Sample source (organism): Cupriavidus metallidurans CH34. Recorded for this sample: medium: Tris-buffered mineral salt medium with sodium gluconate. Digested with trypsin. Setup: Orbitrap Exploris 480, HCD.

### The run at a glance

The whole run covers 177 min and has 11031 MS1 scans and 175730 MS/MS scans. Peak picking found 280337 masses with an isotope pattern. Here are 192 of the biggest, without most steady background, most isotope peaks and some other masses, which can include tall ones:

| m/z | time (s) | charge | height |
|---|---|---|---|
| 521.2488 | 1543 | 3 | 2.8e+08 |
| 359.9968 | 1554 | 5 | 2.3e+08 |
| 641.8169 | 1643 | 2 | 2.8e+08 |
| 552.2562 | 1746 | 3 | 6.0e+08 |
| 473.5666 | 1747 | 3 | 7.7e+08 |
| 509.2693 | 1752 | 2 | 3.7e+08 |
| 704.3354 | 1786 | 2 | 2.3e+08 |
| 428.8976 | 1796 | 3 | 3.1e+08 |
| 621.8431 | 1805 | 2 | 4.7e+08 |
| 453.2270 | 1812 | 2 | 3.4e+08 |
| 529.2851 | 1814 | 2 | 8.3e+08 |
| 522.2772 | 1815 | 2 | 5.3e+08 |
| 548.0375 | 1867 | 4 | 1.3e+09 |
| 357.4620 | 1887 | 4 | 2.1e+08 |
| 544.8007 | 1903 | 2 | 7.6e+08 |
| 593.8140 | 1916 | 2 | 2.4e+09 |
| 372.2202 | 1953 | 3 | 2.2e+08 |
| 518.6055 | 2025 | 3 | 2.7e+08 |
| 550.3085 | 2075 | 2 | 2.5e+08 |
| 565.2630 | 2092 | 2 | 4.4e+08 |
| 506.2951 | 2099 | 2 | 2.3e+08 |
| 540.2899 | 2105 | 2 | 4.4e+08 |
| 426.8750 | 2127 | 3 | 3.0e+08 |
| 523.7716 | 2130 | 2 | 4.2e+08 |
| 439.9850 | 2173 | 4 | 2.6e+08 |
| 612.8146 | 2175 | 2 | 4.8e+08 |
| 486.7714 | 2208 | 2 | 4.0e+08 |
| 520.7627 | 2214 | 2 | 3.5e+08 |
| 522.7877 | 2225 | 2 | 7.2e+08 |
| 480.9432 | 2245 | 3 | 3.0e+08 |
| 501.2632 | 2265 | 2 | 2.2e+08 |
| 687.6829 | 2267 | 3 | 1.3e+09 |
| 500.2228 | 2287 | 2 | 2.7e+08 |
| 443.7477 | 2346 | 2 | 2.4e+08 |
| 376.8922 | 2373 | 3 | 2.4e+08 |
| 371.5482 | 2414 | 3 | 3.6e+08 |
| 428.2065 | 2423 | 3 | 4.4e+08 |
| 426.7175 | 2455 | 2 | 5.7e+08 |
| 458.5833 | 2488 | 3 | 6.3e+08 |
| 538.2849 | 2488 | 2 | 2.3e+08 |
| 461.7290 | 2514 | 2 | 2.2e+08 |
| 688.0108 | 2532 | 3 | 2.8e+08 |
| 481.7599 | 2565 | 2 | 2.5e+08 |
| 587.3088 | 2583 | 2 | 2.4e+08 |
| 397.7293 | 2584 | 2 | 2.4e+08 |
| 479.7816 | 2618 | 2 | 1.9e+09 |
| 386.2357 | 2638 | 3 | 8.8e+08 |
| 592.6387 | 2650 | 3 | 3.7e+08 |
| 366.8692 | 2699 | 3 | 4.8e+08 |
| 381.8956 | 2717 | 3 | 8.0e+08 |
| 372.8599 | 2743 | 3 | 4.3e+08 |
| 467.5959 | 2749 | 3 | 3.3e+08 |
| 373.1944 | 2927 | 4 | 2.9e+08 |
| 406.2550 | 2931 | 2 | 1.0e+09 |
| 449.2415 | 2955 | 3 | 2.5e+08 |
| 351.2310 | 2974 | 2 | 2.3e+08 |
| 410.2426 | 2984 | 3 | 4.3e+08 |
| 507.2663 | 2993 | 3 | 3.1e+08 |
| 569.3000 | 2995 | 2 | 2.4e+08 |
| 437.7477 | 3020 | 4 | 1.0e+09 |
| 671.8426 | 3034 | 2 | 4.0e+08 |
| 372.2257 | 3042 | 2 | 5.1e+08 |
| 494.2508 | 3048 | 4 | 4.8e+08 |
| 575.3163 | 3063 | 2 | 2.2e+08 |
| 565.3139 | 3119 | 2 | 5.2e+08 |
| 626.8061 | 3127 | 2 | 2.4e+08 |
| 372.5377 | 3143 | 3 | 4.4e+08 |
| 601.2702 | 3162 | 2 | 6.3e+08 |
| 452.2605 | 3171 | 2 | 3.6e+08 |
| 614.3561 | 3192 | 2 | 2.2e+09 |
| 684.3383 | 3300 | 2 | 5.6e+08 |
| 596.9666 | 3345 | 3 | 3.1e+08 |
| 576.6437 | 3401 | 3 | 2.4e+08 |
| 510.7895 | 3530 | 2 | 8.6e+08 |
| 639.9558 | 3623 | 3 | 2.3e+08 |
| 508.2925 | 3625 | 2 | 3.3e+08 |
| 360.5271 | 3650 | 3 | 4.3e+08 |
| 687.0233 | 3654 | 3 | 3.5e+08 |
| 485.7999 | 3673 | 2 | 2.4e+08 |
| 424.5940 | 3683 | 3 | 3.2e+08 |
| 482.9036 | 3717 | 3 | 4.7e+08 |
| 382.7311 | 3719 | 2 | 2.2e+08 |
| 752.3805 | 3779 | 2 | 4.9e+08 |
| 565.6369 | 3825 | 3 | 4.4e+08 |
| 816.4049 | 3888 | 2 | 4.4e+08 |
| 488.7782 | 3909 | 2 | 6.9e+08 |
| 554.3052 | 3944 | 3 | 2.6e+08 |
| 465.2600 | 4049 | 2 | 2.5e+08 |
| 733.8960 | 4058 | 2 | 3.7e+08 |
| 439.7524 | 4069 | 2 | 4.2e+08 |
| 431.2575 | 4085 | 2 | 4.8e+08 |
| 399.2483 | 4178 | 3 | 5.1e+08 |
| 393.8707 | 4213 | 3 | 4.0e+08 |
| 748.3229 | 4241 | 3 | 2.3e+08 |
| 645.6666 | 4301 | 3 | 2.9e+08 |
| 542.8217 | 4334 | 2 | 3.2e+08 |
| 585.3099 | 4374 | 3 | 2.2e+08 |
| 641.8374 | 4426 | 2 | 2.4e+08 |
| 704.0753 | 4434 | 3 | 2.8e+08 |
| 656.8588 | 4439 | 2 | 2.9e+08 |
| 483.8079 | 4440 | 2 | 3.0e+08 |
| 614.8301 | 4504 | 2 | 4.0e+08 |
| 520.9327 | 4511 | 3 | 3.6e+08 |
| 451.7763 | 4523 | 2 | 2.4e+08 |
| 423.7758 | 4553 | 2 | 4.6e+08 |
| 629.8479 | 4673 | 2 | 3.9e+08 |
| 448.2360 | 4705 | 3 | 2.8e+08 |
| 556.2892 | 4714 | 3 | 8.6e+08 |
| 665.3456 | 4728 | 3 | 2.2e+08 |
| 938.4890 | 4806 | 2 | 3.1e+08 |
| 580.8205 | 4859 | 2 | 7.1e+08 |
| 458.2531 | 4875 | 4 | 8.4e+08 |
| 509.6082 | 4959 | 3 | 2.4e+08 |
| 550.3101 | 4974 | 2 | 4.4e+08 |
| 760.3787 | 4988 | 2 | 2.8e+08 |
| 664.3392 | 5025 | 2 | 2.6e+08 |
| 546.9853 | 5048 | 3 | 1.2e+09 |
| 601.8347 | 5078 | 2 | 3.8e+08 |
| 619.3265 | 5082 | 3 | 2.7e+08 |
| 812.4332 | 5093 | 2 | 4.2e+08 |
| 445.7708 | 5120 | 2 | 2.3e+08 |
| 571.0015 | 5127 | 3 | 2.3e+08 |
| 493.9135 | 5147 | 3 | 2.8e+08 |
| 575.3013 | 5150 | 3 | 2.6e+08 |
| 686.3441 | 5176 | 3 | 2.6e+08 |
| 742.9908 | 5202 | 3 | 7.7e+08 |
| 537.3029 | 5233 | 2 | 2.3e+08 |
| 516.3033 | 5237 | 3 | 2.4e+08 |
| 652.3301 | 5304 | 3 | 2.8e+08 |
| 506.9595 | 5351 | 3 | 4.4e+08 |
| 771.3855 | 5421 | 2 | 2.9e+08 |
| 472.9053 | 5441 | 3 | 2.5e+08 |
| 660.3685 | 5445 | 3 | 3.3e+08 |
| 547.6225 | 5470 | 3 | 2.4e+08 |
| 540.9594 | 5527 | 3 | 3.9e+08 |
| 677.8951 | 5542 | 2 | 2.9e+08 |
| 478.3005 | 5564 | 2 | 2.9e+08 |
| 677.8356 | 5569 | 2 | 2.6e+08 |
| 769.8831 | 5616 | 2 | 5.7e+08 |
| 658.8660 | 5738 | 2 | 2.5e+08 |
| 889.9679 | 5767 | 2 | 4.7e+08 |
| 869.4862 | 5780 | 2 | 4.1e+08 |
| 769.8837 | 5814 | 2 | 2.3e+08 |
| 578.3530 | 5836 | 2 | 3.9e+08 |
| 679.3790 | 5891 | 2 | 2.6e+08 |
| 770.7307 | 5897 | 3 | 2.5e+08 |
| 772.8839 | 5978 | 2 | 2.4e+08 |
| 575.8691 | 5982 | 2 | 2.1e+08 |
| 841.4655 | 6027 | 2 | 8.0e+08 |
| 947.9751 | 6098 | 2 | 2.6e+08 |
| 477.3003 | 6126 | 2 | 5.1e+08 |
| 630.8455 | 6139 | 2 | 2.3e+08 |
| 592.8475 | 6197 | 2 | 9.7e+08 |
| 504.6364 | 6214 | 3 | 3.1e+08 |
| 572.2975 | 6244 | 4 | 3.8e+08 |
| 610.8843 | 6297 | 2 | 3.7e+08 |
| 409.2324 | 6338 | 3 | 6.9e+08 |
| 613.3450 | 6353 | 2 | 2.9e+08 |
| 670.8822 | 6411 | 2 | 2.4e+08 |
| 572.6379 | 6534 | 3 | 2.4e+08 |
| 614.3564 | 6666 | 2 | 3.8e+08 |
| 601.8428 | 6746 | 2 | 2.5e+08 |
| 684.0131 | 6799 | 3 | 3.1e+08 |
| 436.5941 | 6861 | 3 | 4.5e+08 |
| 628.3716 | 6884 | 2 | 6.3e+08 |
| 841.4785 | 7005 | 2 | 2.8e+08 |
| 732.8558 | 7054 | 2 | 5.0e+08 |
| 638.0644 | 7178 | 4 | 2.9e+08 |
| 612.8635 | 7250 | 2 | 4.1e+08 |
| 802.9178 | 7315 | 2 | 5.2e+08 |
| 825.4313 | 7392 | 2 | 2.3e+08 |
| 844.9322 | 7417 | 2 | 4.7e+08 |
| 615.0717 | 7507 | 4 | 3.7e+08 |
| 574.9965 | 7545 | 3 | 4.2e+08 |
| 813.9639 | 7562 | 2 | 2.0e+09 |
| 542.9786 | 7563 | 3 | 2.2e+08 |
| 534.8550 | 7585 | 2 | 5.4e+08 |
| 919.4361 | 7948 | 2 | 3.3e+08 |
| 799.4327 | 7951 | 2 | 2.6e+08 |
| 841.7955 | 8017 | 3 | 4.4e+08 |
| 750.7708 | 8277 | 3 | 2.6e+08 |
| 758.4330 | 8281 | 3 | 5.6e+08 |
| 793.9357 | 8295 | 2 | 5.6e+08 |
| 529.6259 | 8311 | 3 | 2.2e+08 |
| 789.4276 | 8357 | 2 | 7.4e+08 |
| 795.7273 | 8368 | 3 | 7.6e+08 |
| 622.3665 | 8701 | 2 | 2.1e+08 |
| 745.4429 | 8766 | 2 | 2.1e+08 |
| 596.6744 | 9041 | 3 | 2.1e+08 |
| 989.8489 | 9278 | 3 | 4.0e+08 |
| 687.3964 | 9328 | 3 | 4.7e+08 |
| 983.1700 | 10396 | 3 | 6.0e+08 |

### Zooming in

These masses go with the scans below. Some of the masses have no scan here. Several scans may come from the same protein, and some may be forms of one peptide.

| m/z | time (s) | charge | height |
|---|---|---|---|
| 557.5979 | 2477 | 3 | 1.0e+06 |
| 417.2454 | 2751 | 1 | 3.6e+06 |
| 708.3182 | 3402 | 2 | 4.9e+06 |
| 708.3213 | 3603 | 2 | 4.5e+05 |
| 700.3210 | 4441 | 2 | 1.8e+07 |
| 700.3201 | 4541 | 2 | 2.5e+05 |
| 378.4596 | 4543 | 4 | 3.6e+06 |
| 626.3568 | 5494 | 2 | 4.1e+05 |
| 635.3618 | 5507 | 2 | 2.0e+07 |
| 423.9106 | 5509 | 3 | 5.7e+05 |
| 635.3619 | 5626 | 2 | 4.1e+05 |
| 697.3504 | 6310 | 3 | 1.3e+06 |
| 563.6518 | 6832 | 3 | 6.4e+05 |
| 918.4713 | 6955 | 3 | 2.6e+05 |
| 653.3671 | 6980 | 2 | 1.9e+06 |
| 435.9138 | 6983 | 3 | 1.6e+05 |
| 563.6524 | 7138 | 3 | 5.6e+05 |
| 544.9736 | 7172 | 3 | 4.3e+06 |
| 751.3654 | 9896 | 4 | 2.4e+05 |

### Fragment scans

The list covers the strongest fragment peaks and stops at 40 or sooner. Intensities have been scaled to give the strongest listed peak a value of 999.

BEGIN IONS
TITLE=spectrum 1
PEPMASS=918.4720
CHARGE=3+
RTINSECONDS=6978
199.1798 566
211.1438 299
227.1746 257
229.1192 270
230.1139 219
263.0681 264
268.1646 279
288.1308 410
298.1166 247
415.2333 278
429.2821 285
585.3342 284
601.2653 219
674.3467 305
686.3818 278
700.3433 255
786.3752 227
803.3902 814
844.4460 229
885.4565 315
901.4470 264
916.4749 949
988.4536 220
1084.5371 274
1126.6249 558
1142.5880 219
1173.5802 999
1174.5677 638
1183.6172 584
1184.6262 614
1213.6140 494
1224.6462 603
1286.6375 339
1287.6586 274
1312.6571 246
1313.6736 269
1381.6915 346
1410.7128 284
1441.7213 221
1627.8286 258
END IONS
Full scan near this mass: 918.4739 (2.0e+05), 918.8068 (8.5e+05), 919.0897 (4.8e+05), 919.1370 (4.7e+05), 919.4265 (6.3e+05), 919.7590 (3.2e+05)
Best match: LIGATAHYVTADLDEGPIIEQEIER
Conf.: very likely
Close rivals: n/a
From: Formyltetrahydrofolate deformylase (purU, Q1LL61)
Peaks accounted for:
mz,ion
199.18,a(2)
227.17,b(2)
230.11,int GAT
268.16,int GPI
674.35,y(5)
786.38,y(6)-NH3
803.39,y(6)
916.47,y(7)
1126.62,y(9)
1183.62,y(10)
1184.63,y(10) iso1
1213.61,b(12)
1312.66,y(11)
1441.72,b(14)
1627.83,b(16)

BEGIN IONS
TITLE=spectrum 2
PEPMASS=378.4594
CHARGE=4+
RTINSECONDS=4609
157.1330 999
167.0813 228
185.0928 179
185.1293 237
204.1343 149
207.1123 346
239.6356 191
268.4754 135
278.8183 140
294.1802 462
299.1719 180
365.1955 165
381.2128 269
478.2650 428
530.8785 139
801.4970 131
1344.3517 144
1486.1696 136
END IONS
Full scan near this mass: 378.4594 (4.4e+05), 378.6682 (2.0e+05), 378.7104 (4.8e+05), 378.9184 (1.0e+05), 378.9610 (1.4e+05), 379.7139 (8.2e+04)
Best match: AINIHHSFLPSFK
Conf.: very likely
Close rivals: n/a
From: Formyltetrahydrofolate deformylase (purU, Q1LL61)
Peaks accounted for:
mz,ion
157.13,a(2)
167.08,int PS-H2O
185.09,int PS
185.13,b(2)
239.64,y(4) 2+
294.18,y(2)
299.17,b(3)
365.20,int NIH
381.21,y(3)
478.27,y(4)

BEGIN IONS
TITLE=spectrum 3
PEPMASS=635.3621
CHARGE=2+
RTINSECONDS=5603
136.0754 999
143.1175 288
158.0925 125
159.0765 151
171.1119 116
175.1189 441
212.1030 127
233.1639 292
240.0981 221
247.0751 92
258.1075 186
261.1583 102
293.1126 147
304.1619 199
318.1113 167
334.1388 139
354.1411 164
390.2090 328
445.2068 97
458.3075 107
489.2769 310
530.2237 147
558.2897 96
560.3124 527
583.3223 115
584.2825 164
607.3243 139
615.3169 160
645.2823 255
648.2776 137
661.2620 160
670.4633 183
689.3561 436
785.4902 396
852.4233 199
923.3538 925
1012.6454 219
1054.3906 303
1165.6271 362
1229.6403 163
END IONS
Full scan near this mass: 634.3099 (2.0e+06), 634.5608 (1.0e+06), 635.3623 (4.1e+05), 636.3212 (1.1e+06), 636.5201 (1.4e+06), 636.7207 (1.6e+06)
Best match: EQNIDLVVLAR
Conf.: near certain
Close rivals: n/a
From: Formyltetrahydrofolate deformylase (purU, Q1LL61)
Peaks accounted for:
mz,ion
158.09,y(1)-NH3
175.12,y(1)
240.10,b(2)-H2O
258.11,b(2)
354.14,b(3)-H2O
458.31,y(4)
670.46,y(6)
785.49,y(7)
Likely interfering peptide: EREDMFDMYEAVSGAR (3+, m/z 635.94): y(4) 390.21, y(5) 489.28, b(4) 530.22, y(6) 560.31, b(5) 661.26, y(7) 689.36, y(8) 852.42, b(7) 923.35, b(8) 1054.39

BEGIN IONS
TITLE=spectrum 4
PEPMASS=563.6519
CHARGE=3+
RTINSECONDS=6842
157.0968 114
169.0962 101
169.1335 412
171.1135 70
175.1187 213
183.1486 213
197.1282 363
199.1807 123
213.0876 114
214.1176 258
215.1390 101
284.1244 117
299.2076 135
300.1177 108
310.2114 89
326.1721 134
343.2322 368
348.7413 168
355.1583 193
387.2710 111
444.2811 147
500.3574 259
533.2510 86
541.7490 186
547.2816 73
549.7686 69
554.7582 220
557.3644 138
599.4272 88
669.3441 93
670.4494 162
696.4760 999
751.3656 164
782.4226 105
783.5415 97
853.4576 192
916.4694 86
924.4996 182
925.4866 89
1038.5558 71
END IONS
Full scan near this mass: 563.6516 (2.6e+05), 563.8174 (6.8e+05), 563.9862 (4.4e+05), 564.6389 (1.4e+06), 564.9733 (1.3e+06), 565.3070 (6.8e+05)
Best match: VGGLPVEIAAIVSNH(+57.02)R
Conf.: long shot
Close rivals: n/a
From: Formyltetrahydrofolate deformylase (purU, Q1LL61), if the peptide is right
Peaks accounted for:
mz,ion
157.10,b(2)
175.12,y(1)
214.12,b(3)
326.17,y(5)-H2O 2+
669.34,y(5)
782.42,y(6)
853.46,y(7)
924.50,y(8)

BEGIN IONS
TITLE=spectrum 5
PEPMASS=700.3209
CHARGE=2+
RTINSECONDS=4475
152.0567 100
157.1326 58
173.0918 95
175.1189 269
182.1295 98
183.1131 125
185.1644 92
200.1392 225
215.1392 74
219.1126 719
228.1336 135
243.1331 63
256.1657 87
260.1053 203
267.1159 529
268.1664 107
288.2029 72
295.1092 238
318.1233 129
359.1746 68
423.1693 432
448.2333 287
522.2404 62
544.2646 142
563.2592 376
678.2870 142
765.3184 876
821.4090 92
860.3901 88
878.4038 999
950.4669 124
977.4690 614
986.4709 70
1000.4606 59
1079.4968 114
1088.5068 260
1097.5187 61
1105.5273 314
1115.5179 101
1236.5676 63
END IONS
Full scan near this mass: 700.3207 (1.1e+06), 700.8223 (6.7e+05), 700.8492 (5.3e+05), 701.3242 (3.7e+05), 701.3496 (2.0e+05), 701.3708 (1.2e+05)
Best match: YMQVLSDDLC(+57.02)R
Conf.: near certain
Close rivals: n/a
From: Formyltetrahydrofolate deformylase (purU, Q1LL61)
Peaks accounted for:
mz,ion
175.12,y(1)
200.14,int QV-CO
228.13,int QV
260.11,int MQ
267.12,a(2)
295.11,b(2)
318.12,y(2)-NH3
359.17,int MQV
423.17,b(3)
448.23,y(3)
522.24,b(4)
544.26,y(9)-H2O 2+
563.26,y(4)
678.29,y(5)
765.32,y(6)
860.39,y(7)-H2O
878.40,y(7)
977.47,y(8)
1088.51,y(9)-NH3
1105.53,y(9)
1236.57,y(10)

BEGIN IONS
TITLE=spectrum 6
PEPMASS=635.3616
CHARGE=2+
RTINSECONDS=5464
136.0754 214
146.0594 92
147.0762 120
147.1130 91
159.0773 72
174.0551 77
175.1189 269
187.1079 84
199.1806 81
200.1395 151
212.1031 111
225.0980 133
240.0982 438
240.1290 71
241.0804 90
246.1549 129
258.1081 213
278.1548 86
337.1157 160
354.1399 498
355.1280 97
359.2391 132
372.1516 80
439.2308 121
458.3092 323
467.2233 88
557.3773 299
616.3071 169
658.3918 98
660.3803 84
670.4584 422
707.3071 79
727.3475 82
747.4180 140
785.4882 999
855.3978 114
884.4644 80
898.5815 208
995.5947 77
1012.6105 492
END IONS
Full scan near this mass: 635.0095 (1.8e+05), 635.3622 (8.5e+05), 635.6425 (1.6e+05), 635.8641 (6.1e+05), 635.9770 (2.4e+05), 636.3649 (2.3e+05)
Same precursor as scan 3, but 2 min earlier. Recurring here: scan 3's b(2), y(1), y(4), y(6) and y(7).
Best match: EQNIDLVVLAR
Conf.: near certain
Close rivals: n/a
From: Formyltetrahydrofolate deformylase (purU, Q1LL61)
Peaks accounted for:
mz,ion
175.12,y(1)
240.10,b(2)-H2O
241.08,b(2)-NH3
246.15,y(2)
258.11,b(2)
354.14,b(3)-H2O
355.13,b(3)-NH3
359.24,y(3)
372.15,b(3)
458.31,y(4)
467.22,b(4)-H2O
557.38,y(5)
670.46,y(6)
785.49,y(7)
898.58,y(8)
995.59,y(9)-NH3
1012.61,y(9)

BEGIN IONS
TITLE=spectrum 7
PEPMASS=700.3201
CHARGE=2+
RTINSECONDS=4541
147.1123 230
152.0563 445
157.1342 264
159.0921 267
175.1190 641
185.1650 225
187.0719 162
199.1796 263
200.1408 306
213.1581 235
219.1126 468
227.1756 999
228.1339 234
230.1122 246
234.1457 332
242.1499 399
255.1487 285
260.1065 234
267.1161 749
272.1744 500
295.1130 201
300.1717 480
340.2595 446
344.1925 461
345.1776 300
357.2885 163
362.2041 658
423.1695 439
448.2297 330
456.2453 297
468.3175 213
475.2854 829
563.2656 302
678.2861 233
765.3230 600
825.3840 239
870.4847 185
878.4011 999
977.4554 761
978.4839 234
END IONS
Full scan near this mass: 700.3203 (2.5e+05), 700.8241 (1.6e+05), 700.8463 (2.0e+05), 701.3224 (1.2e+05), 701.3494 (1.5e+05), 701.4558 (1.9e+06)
The same precursor as scan 5. Recurring here: that scan's b(3), y(1), y(3), y(4), y(5), y(6), y(7) and y(8).
Best match: YMQVLSDDLC(+57.02)R
Conf.: near certain
Close rivals: n/a
From: Formyltetrahydrofolate deformylase (purU, Q1LL61)
Peaks accounted for:
mz,ion
175.12,y(1)
267.12,a(2)
295.11,b(2)
423.17,b(3)
448.23,y(3)
563.27,y(4)
678.29,y(5)
765.32,y(6)
878.40,y(7)
977.46,y(8)

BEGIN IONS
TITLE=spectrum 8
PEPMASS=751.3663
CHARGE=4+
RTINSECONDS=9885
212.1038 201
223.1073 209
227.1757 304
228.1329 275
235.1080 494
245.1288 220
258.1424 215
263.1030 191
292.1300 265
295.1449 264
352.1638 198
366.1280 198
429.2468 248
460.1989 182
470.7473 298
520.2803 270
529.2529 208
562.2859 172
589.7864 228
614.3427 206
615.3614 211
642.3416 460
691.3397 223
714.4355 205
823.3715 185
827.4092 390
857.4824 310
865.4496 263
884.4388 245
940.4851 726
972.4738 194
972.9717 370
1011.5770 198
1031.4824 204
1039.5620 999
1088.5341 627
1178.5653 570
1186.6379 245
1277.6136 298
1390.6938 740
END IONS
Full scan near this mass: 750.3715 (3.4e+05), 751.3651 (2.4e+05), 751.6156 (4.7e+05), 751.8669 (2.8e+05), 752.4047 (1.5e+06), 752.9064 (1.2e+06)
Best match: DFYQLAASYDVPFFHLPLMNASAEQK
Conf.: toss-up
Close rivals: n/a
From: Formyltetrahydrofolate deformylase (purU, Q1LL61), if the peptide is right
Peaks accounted for:
mz,ion
235.11,a(2)
258.14,y(2)-NH3
263.10,b(2)
562.29,y(5)
865.45,y(15) 2+
972.47,y(17) 2+
972.97,y(17) 2+ iso1
1088.53,y(10)

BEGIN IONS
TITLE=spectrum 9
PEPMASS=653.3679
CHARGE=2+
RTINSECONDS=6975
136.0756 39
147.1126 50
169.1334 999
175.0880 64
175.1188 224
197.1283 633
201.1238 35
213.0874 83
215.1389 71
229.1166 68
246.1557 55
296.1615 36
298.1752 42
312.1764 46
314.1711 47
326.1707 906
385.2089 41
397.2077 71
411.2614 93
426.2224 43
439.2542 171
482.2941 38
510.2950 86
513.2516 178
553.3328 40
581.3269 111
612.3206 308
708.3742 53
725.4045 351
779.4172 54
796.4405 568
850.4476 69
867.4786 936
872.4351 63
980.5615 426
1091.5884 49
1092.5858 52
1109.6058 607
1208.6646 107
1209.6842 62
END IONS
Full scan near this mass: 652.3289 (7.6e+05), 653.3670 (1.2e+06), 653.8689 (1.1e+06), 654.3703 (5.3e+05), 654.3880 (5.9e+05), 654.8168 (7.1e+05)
Best match: PVEIAAIVSNHR
Conf.: near certain
Close rivals: n/a
From: Formyltetrahydrofolate deformylase (purU, Q1LL61)
Peaks accounted for:
mz,ion
169.13,a(2)
175.12,y(1)
197.13,b(2)
201.12,int VE-CO
229.12,int VE
296.16,int EIA-H2O
298.18,a(3)
312.18,y(2)
314.17,int EIA
326.17,b(3)
385.21,int EIAA
411.26,a(4)
426.22,y(3)
439.25,b(4)
482.29,a(5)
510.30,b(5)
513.25,y(4)
553.33,a(6)
581.33,b(6)
612.32,y(5)
708.37,y(6)-NH3
725.40,y(6)
779.42,y(7)-NH3
796.44,y(7)
850.45,y(8)-NH3
867.48,y(8)
980.56,y(9)
1091.59,y(10)-H2O
1092.59,y(10)-NH3
1109.61,y(10)
1208.66,y(11)

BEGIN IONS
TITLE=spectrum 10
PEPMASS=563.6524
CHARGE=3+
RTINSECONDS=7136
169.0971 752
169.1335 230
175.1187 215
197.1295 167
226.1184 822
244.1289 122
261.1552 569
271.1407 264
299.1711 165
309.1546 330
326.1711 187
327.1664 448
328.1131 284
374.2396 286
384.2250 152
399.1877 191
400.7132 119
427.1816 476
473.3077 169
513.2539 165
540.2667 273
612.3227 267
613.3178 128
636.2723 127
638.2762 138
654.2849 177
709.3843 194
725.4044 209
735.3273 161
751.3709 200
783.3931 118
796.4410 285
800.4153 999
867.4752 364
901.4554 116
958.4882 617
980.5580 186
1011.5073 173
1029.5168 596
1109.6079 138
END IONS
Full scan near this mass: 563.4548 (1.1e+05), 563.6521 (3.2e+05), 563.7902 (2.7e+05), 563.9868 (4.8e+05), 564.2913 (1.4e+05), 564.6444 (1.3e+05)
Compared with scan 9, the neutral mass is about 383.21 Da heavier. Shared peaks include that scan's y(1), y(4), y(5), y(6), y(7), y(8), y(9) and y(10). Shifted by that mass: that scan's b(3) to 709.38 (b(7) here).
Best match: (+57.02)-VGGLPVEIAAIVSNHR
Conf.: likely
Close rivals: n/a
From: Formyltetrahydrofolate deformylase (purU, Q1LL61), if the peptide is right
Peaks accounted for:
mz,ion
175.12,y(1)
271.14,b(3)
326.17,int PVE
384.23,b(4)
513.25,y(4)
612.32,y(5)
709.38,b(7)
725.40,y(6)
796.44,y(7)
867.48,y(8)
980.56,y(9)
1109.61,y(10)

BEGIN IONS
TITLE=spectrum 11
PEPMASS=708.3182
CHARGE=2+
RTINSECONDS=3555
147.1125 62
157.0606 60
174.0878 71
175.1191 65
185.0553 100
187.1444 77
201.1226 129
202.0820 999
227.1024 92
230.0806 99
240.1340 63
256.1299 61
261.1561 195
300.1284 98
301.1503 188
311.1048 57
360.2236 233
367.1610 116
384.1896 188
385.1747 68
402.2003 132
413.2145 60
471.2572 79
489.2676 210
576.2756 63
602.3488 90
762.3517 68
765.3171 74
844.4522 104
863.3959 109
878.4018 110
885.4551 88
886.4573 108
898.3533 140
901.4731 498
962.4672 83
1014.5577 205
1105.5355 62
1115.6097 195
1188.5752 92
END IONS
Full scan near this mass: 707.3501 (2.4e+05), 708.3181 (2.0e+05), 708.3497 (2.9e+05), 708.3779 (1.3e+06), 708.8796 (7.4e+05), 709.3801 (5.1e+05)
Relative to scan 5, the neutral mass is about 15.99 Da heavier. Shared peaks include scan 5's y(1), y(6), y(7) and y(9). Moved by the same mass: that scan's b(2) to 311.10.
Best match: YM(+15.99)QVLSDDLC(+57.02)R
Conf.: very likely
Close rivals: n/a
From: Formyltetrahydrofolate deformylase (purU, Q1LL61)
Peaks accounted for:
mz,ion
175.12,y(1)
311.10,b(2)
765.32,y(6)
878.40,y(7)
1105.54,y(9)
Likely interfering peptide: SNVTLGGNAIEVGGK (2+, m/z 708.38): y(1) 147.11, b(2) 202.08, y(3) 261.16, b(3) 301.15, y(4) 360.22, b(4) 402.20, y(5) 489.27, y(6) 602.35, y(9) 844.45, y(10) 901.47, y(11) 1014.56, y(12) 1115.61

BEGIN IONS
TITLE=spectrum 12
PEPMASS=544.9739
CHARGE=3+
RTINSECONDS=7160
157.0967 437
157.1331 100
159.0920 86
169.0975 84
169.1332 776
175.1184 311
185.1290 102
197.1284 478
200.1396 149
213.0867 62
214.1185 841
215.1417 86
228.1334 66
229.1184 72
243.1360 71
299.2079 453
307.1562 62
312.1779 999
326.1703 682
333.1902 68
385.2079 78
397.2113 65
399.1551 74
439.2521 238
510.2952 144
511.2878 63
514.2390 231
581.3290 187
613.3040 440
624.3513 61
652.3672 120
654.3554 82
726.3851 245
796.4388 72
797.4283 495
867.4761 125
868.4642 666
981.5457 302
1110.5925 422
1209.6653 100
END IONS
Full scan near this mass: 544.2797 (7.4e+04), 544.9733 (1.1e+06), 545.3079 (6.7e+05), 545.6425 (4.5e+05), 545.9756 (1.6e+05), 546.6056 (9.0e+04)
Best match: VGGLPVEIAAIVSN(+0.98)HR
Conf.: near certain
Close rivals: n/a
From: Formyltetrahydrofolate deformylase (purU, Q1LL61)
Peaks accounted for:
mz,ion
157.10,b(2)
157.13,int IA-CO
169.13,int PV-CO
175.12,y(1)
185.13,int IA
197.13,int PV
214.12,b(3)
228.13,int GGL
229.12,int VE
243.14,int EI
307.16,y(5) 2+
312.18,y(2)
326.17,int PVE
385.21,int EIAA
439.25,int LPVE
510.30,int PVEIA
514.24,y(4)
581.33,int PVEIAA
613.30,y(5)
652.37,b(7)
726.39,y(6)
797.43,y(7)
868.46,y(8)
981.55,y(9)
1110.59,y(10)
1209.67,y(11)

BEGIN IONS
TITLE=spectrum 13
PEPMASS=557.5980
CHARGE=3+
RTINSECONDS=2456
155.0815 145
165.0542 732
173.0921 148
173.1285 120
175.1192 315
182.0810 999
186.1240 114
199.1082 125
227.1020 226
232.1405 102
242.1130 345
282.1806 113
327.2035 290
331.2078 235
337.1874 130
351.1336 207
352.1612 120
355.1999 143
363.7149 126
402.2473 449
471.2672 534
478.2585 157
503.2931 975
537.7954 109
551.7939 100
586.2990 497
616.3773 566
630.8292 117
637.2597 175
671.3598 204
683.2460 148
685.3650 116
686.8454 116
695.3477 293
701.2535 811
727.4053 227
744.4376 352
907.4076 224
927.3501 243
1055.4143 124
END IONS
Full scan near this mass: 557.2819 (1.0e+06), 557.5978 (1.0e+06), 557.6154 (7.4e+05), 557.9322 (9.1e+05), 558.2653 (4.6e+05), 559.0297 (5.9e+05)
Best match: VDHSM(+15.99)DPEQLTAVGR
Conf.: near certain
Close rivals: n/a
From: Formyltetrahydrofolate deformylase (purU, Q1LL61)
Peaks accounted for:
mz,ion
155.08,int TA-H2O
173.09,int TA
175.12,y(1)
199.11,int PE-CO
227.10,int PE
232.14,y(2)
331.21,y(3)
351.13,b(6) 2+
352.16,b(3)
363.71,y(7)-H2O 2+
402.25,y(4)
503.29,y(5)
616.38,y(6)
637.26,b(6)-CH4SO
683.25,b(6)-H2O
701.25,b(6)
727.41,y(7)-NH3
744.44,y(7)
927.35,b(8)
1055.41,b(9)

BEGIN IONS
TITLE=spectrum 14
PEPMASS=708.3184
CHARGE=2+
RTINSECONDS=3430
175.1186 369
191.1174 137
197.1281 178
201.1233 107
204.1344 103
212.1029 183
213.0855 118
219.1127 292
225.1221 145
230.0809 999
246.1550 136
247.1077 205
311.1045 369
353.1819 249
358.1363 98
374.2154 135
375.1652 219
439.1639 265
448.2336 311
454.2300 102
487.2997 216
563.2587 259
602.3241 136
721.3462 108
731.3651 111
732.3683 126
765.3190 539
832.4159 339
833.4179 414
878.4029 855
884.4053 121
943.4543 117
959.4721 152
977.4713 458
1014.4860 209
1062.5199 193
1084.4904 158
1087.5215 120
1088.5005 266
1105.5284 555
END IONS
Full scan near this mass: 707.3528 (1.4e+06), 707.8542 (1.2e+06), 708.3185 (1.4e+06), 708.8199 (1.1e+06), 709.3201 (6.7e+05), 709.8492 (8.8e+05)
Same precursor as scan 11, but 2 min earlier. Shared peaks include scan 11's b(2), y(1), y(6), y(7) and y(9).
Best match: YM(+15.99)QVLSDDLC(+57.02)R
Conf.: near certain
Close rivals: n/a
From: Formyltetrahydrofolate deformylase (purU, Q1LL61)
Peaks accounted for:
mz,ion
175.12,y(1)
201.12,int LS
247.11,b(2)-CH4SO
311.10,b(2)
375.17,b(3)-CH4SO
439.16,b(3)
448.23,y(3)
563.26,y(4)
765.32,y(6)
878.40,y(7)
977.47,y(8)
1087.52,y(9)-H2O
1088.50,y(9)-NH3
1105.53,y(9)

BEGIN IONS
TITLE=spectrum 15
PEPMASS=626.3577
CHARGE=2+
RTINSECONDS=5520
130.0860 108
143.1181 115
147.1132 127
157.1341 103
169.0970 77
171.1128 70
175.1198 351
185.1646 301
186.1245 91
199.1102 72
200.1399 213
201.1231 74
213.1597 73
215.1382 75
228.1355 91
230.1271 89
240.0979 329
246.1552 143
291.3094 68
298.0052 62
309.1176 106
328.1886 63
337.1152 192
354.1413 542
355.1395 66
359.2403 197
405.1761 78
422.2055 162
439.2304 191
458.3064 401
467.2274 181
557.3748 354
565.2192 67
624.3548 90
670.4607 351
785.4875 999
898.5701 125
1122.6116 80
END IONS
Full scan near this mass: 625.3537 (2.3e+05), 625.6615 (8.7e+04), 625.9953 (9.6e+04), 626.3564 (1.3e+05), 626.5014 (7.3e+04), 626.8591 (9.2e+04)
Compared with scan 6, this peptide measures about 18.01 Da lighter. Shared peaks include scan 6's y(1), y(2), y(3), y(4), y(5), y(6), y(7) and y(8). Shifted by that mass: that scan's b(2) to 240.10, b(3) to 354.14.
Best match: (-18.01)-EQNIDLVVLAR
Conf.: likely
Close rivals: n/a
From: Formyltetrahydrofolate deformylase (purU, Q1LL61), if the peptide is right
Peaks accounted for:
mz,ion
175.12,y(1)
185.16,int LV-CO
200.14,int NI-CO
213.16,int LV
228.14,int NI
240.10,b(2)
246.16,y(2)
328.19,int DLV
337.12,b(3)-NH3
354.14,b(3)
359.24,y(3)
439.23,a(4)
458.31,y(4)
467.23,b(4)
557.37,y(5)
565.22,b(5)-NH3
670.46,y(6)
785.49,y(7)
898.57,y(8)

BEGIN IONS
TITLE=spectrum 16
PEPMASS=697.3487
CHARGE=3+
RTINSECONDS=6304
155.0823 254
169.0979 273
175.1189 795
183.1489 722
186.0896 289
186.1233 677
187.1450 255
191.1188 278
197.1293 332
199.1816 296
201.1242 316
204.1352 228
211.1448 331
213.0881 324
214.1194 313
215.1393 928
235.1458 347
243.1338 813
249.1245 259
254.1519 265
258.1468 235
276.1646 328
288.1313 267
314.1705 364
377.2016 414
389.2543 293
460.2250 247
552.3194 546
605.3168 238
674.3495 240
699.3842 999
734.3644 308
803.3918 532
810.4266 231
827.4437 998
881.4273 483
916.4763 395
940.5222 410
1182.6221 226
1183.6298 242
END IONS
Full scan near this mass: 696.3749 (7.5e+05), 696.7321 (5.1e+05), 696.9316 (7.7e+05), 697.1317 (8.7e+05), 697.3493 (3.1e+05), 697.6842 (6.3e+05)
Compared with scan 1, this peptide measures about 663.37 Da lighter. Shared peaks include scan 1's y(5), y(6), y(7) and y(10).
Best match: YVTADLDEGPIIEQEIER
Conf.: very likely
Close rivals: n/a
From: Formyltetrahydrofolate deformylase (purU, Q1LL61)
Peaks accounted for:
mz,ion
175.12,y(1)
235.15,a(2)
674.35,y(5)
803.39,y(6)
916.48,y(7)
1183.63,y(10)
Likely interfering peptide: ASFATVQDGSGQIQFYITR (3+, m/z 697.02): y(3) 389.25, y(4) 552.32, y(5) 699.38, y(6) 827.44, y(7) 940.52

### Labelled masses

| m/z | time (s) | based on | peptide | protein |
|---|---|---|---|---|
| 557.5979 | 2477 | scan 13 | VDHSM(+15.99)DPEQLTAVGR | purU |
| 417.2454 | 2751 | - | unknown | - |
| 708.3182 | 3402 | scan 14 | YM(+15.99)QVLSDDLC(+57.02)R | purU |
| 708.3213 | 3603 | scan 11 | YM(+15.99)QVLSDDLC(+57.02)R | purU |
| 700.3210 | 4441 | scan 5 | YMQVLSDDLC(+57.02)R | purU |
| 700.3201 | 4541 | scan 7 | YMQVLSDDLC(+57.02)R | purU |
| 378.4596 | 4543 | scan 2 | AINIHHSFLPSFK | purU |
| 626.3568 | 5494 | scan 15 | (-18.01)-EQNIDLVVLAR (uncertain) | purU, if the peptide is right |
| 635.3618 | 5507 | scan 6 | EQNIDLVVLAR | purU |
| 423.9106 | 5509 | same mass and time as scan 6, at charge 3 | EQNIDLVVLAR | purU |
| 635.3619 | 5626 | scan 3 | EQNIDLVVLAR | purU |
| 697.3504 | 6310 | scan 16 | YVTADLDEGPIIEQEIER | purU |
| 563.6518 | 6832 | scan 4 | VGGLPVEIAAIVSNH(+57.02)R (only a guess) | purU, if the peptide is right |
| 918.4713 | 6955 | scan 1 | LIGATAHYVTADLDEGPIIEQEIER | purU |
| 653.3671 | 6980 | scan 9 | PVEIAAIVSNHR | purU |
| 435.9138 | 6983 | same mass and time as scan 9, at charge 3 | PVEIAAIVSNHR | purU |
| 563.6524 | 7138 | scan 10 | (+57.02)-VGGLPVEIAAIVSNHR (uncertain) | purU, if the peptide is right |
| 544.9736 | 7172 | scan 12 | VGGLPVEIAAIVSN(+0.98)HR | purU |
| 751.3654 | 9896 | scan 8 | DFYQLAASYDVPFFHLPLMNASAEQK (uncertain) | purU, if the peptide is right |

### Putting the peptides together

- Scans 1, 2, 3, 5, 6, 7, 9, 11, 12, 13, 14 and 16: 8 peptides of Formyltetrahydrofolate deformylase (purU, Q1LL61). These scans cover residues 111-126, 165-186, 192-204 and 219-258 of its 288 residues. Scans 4, 8, 10 and 15 may belong here too.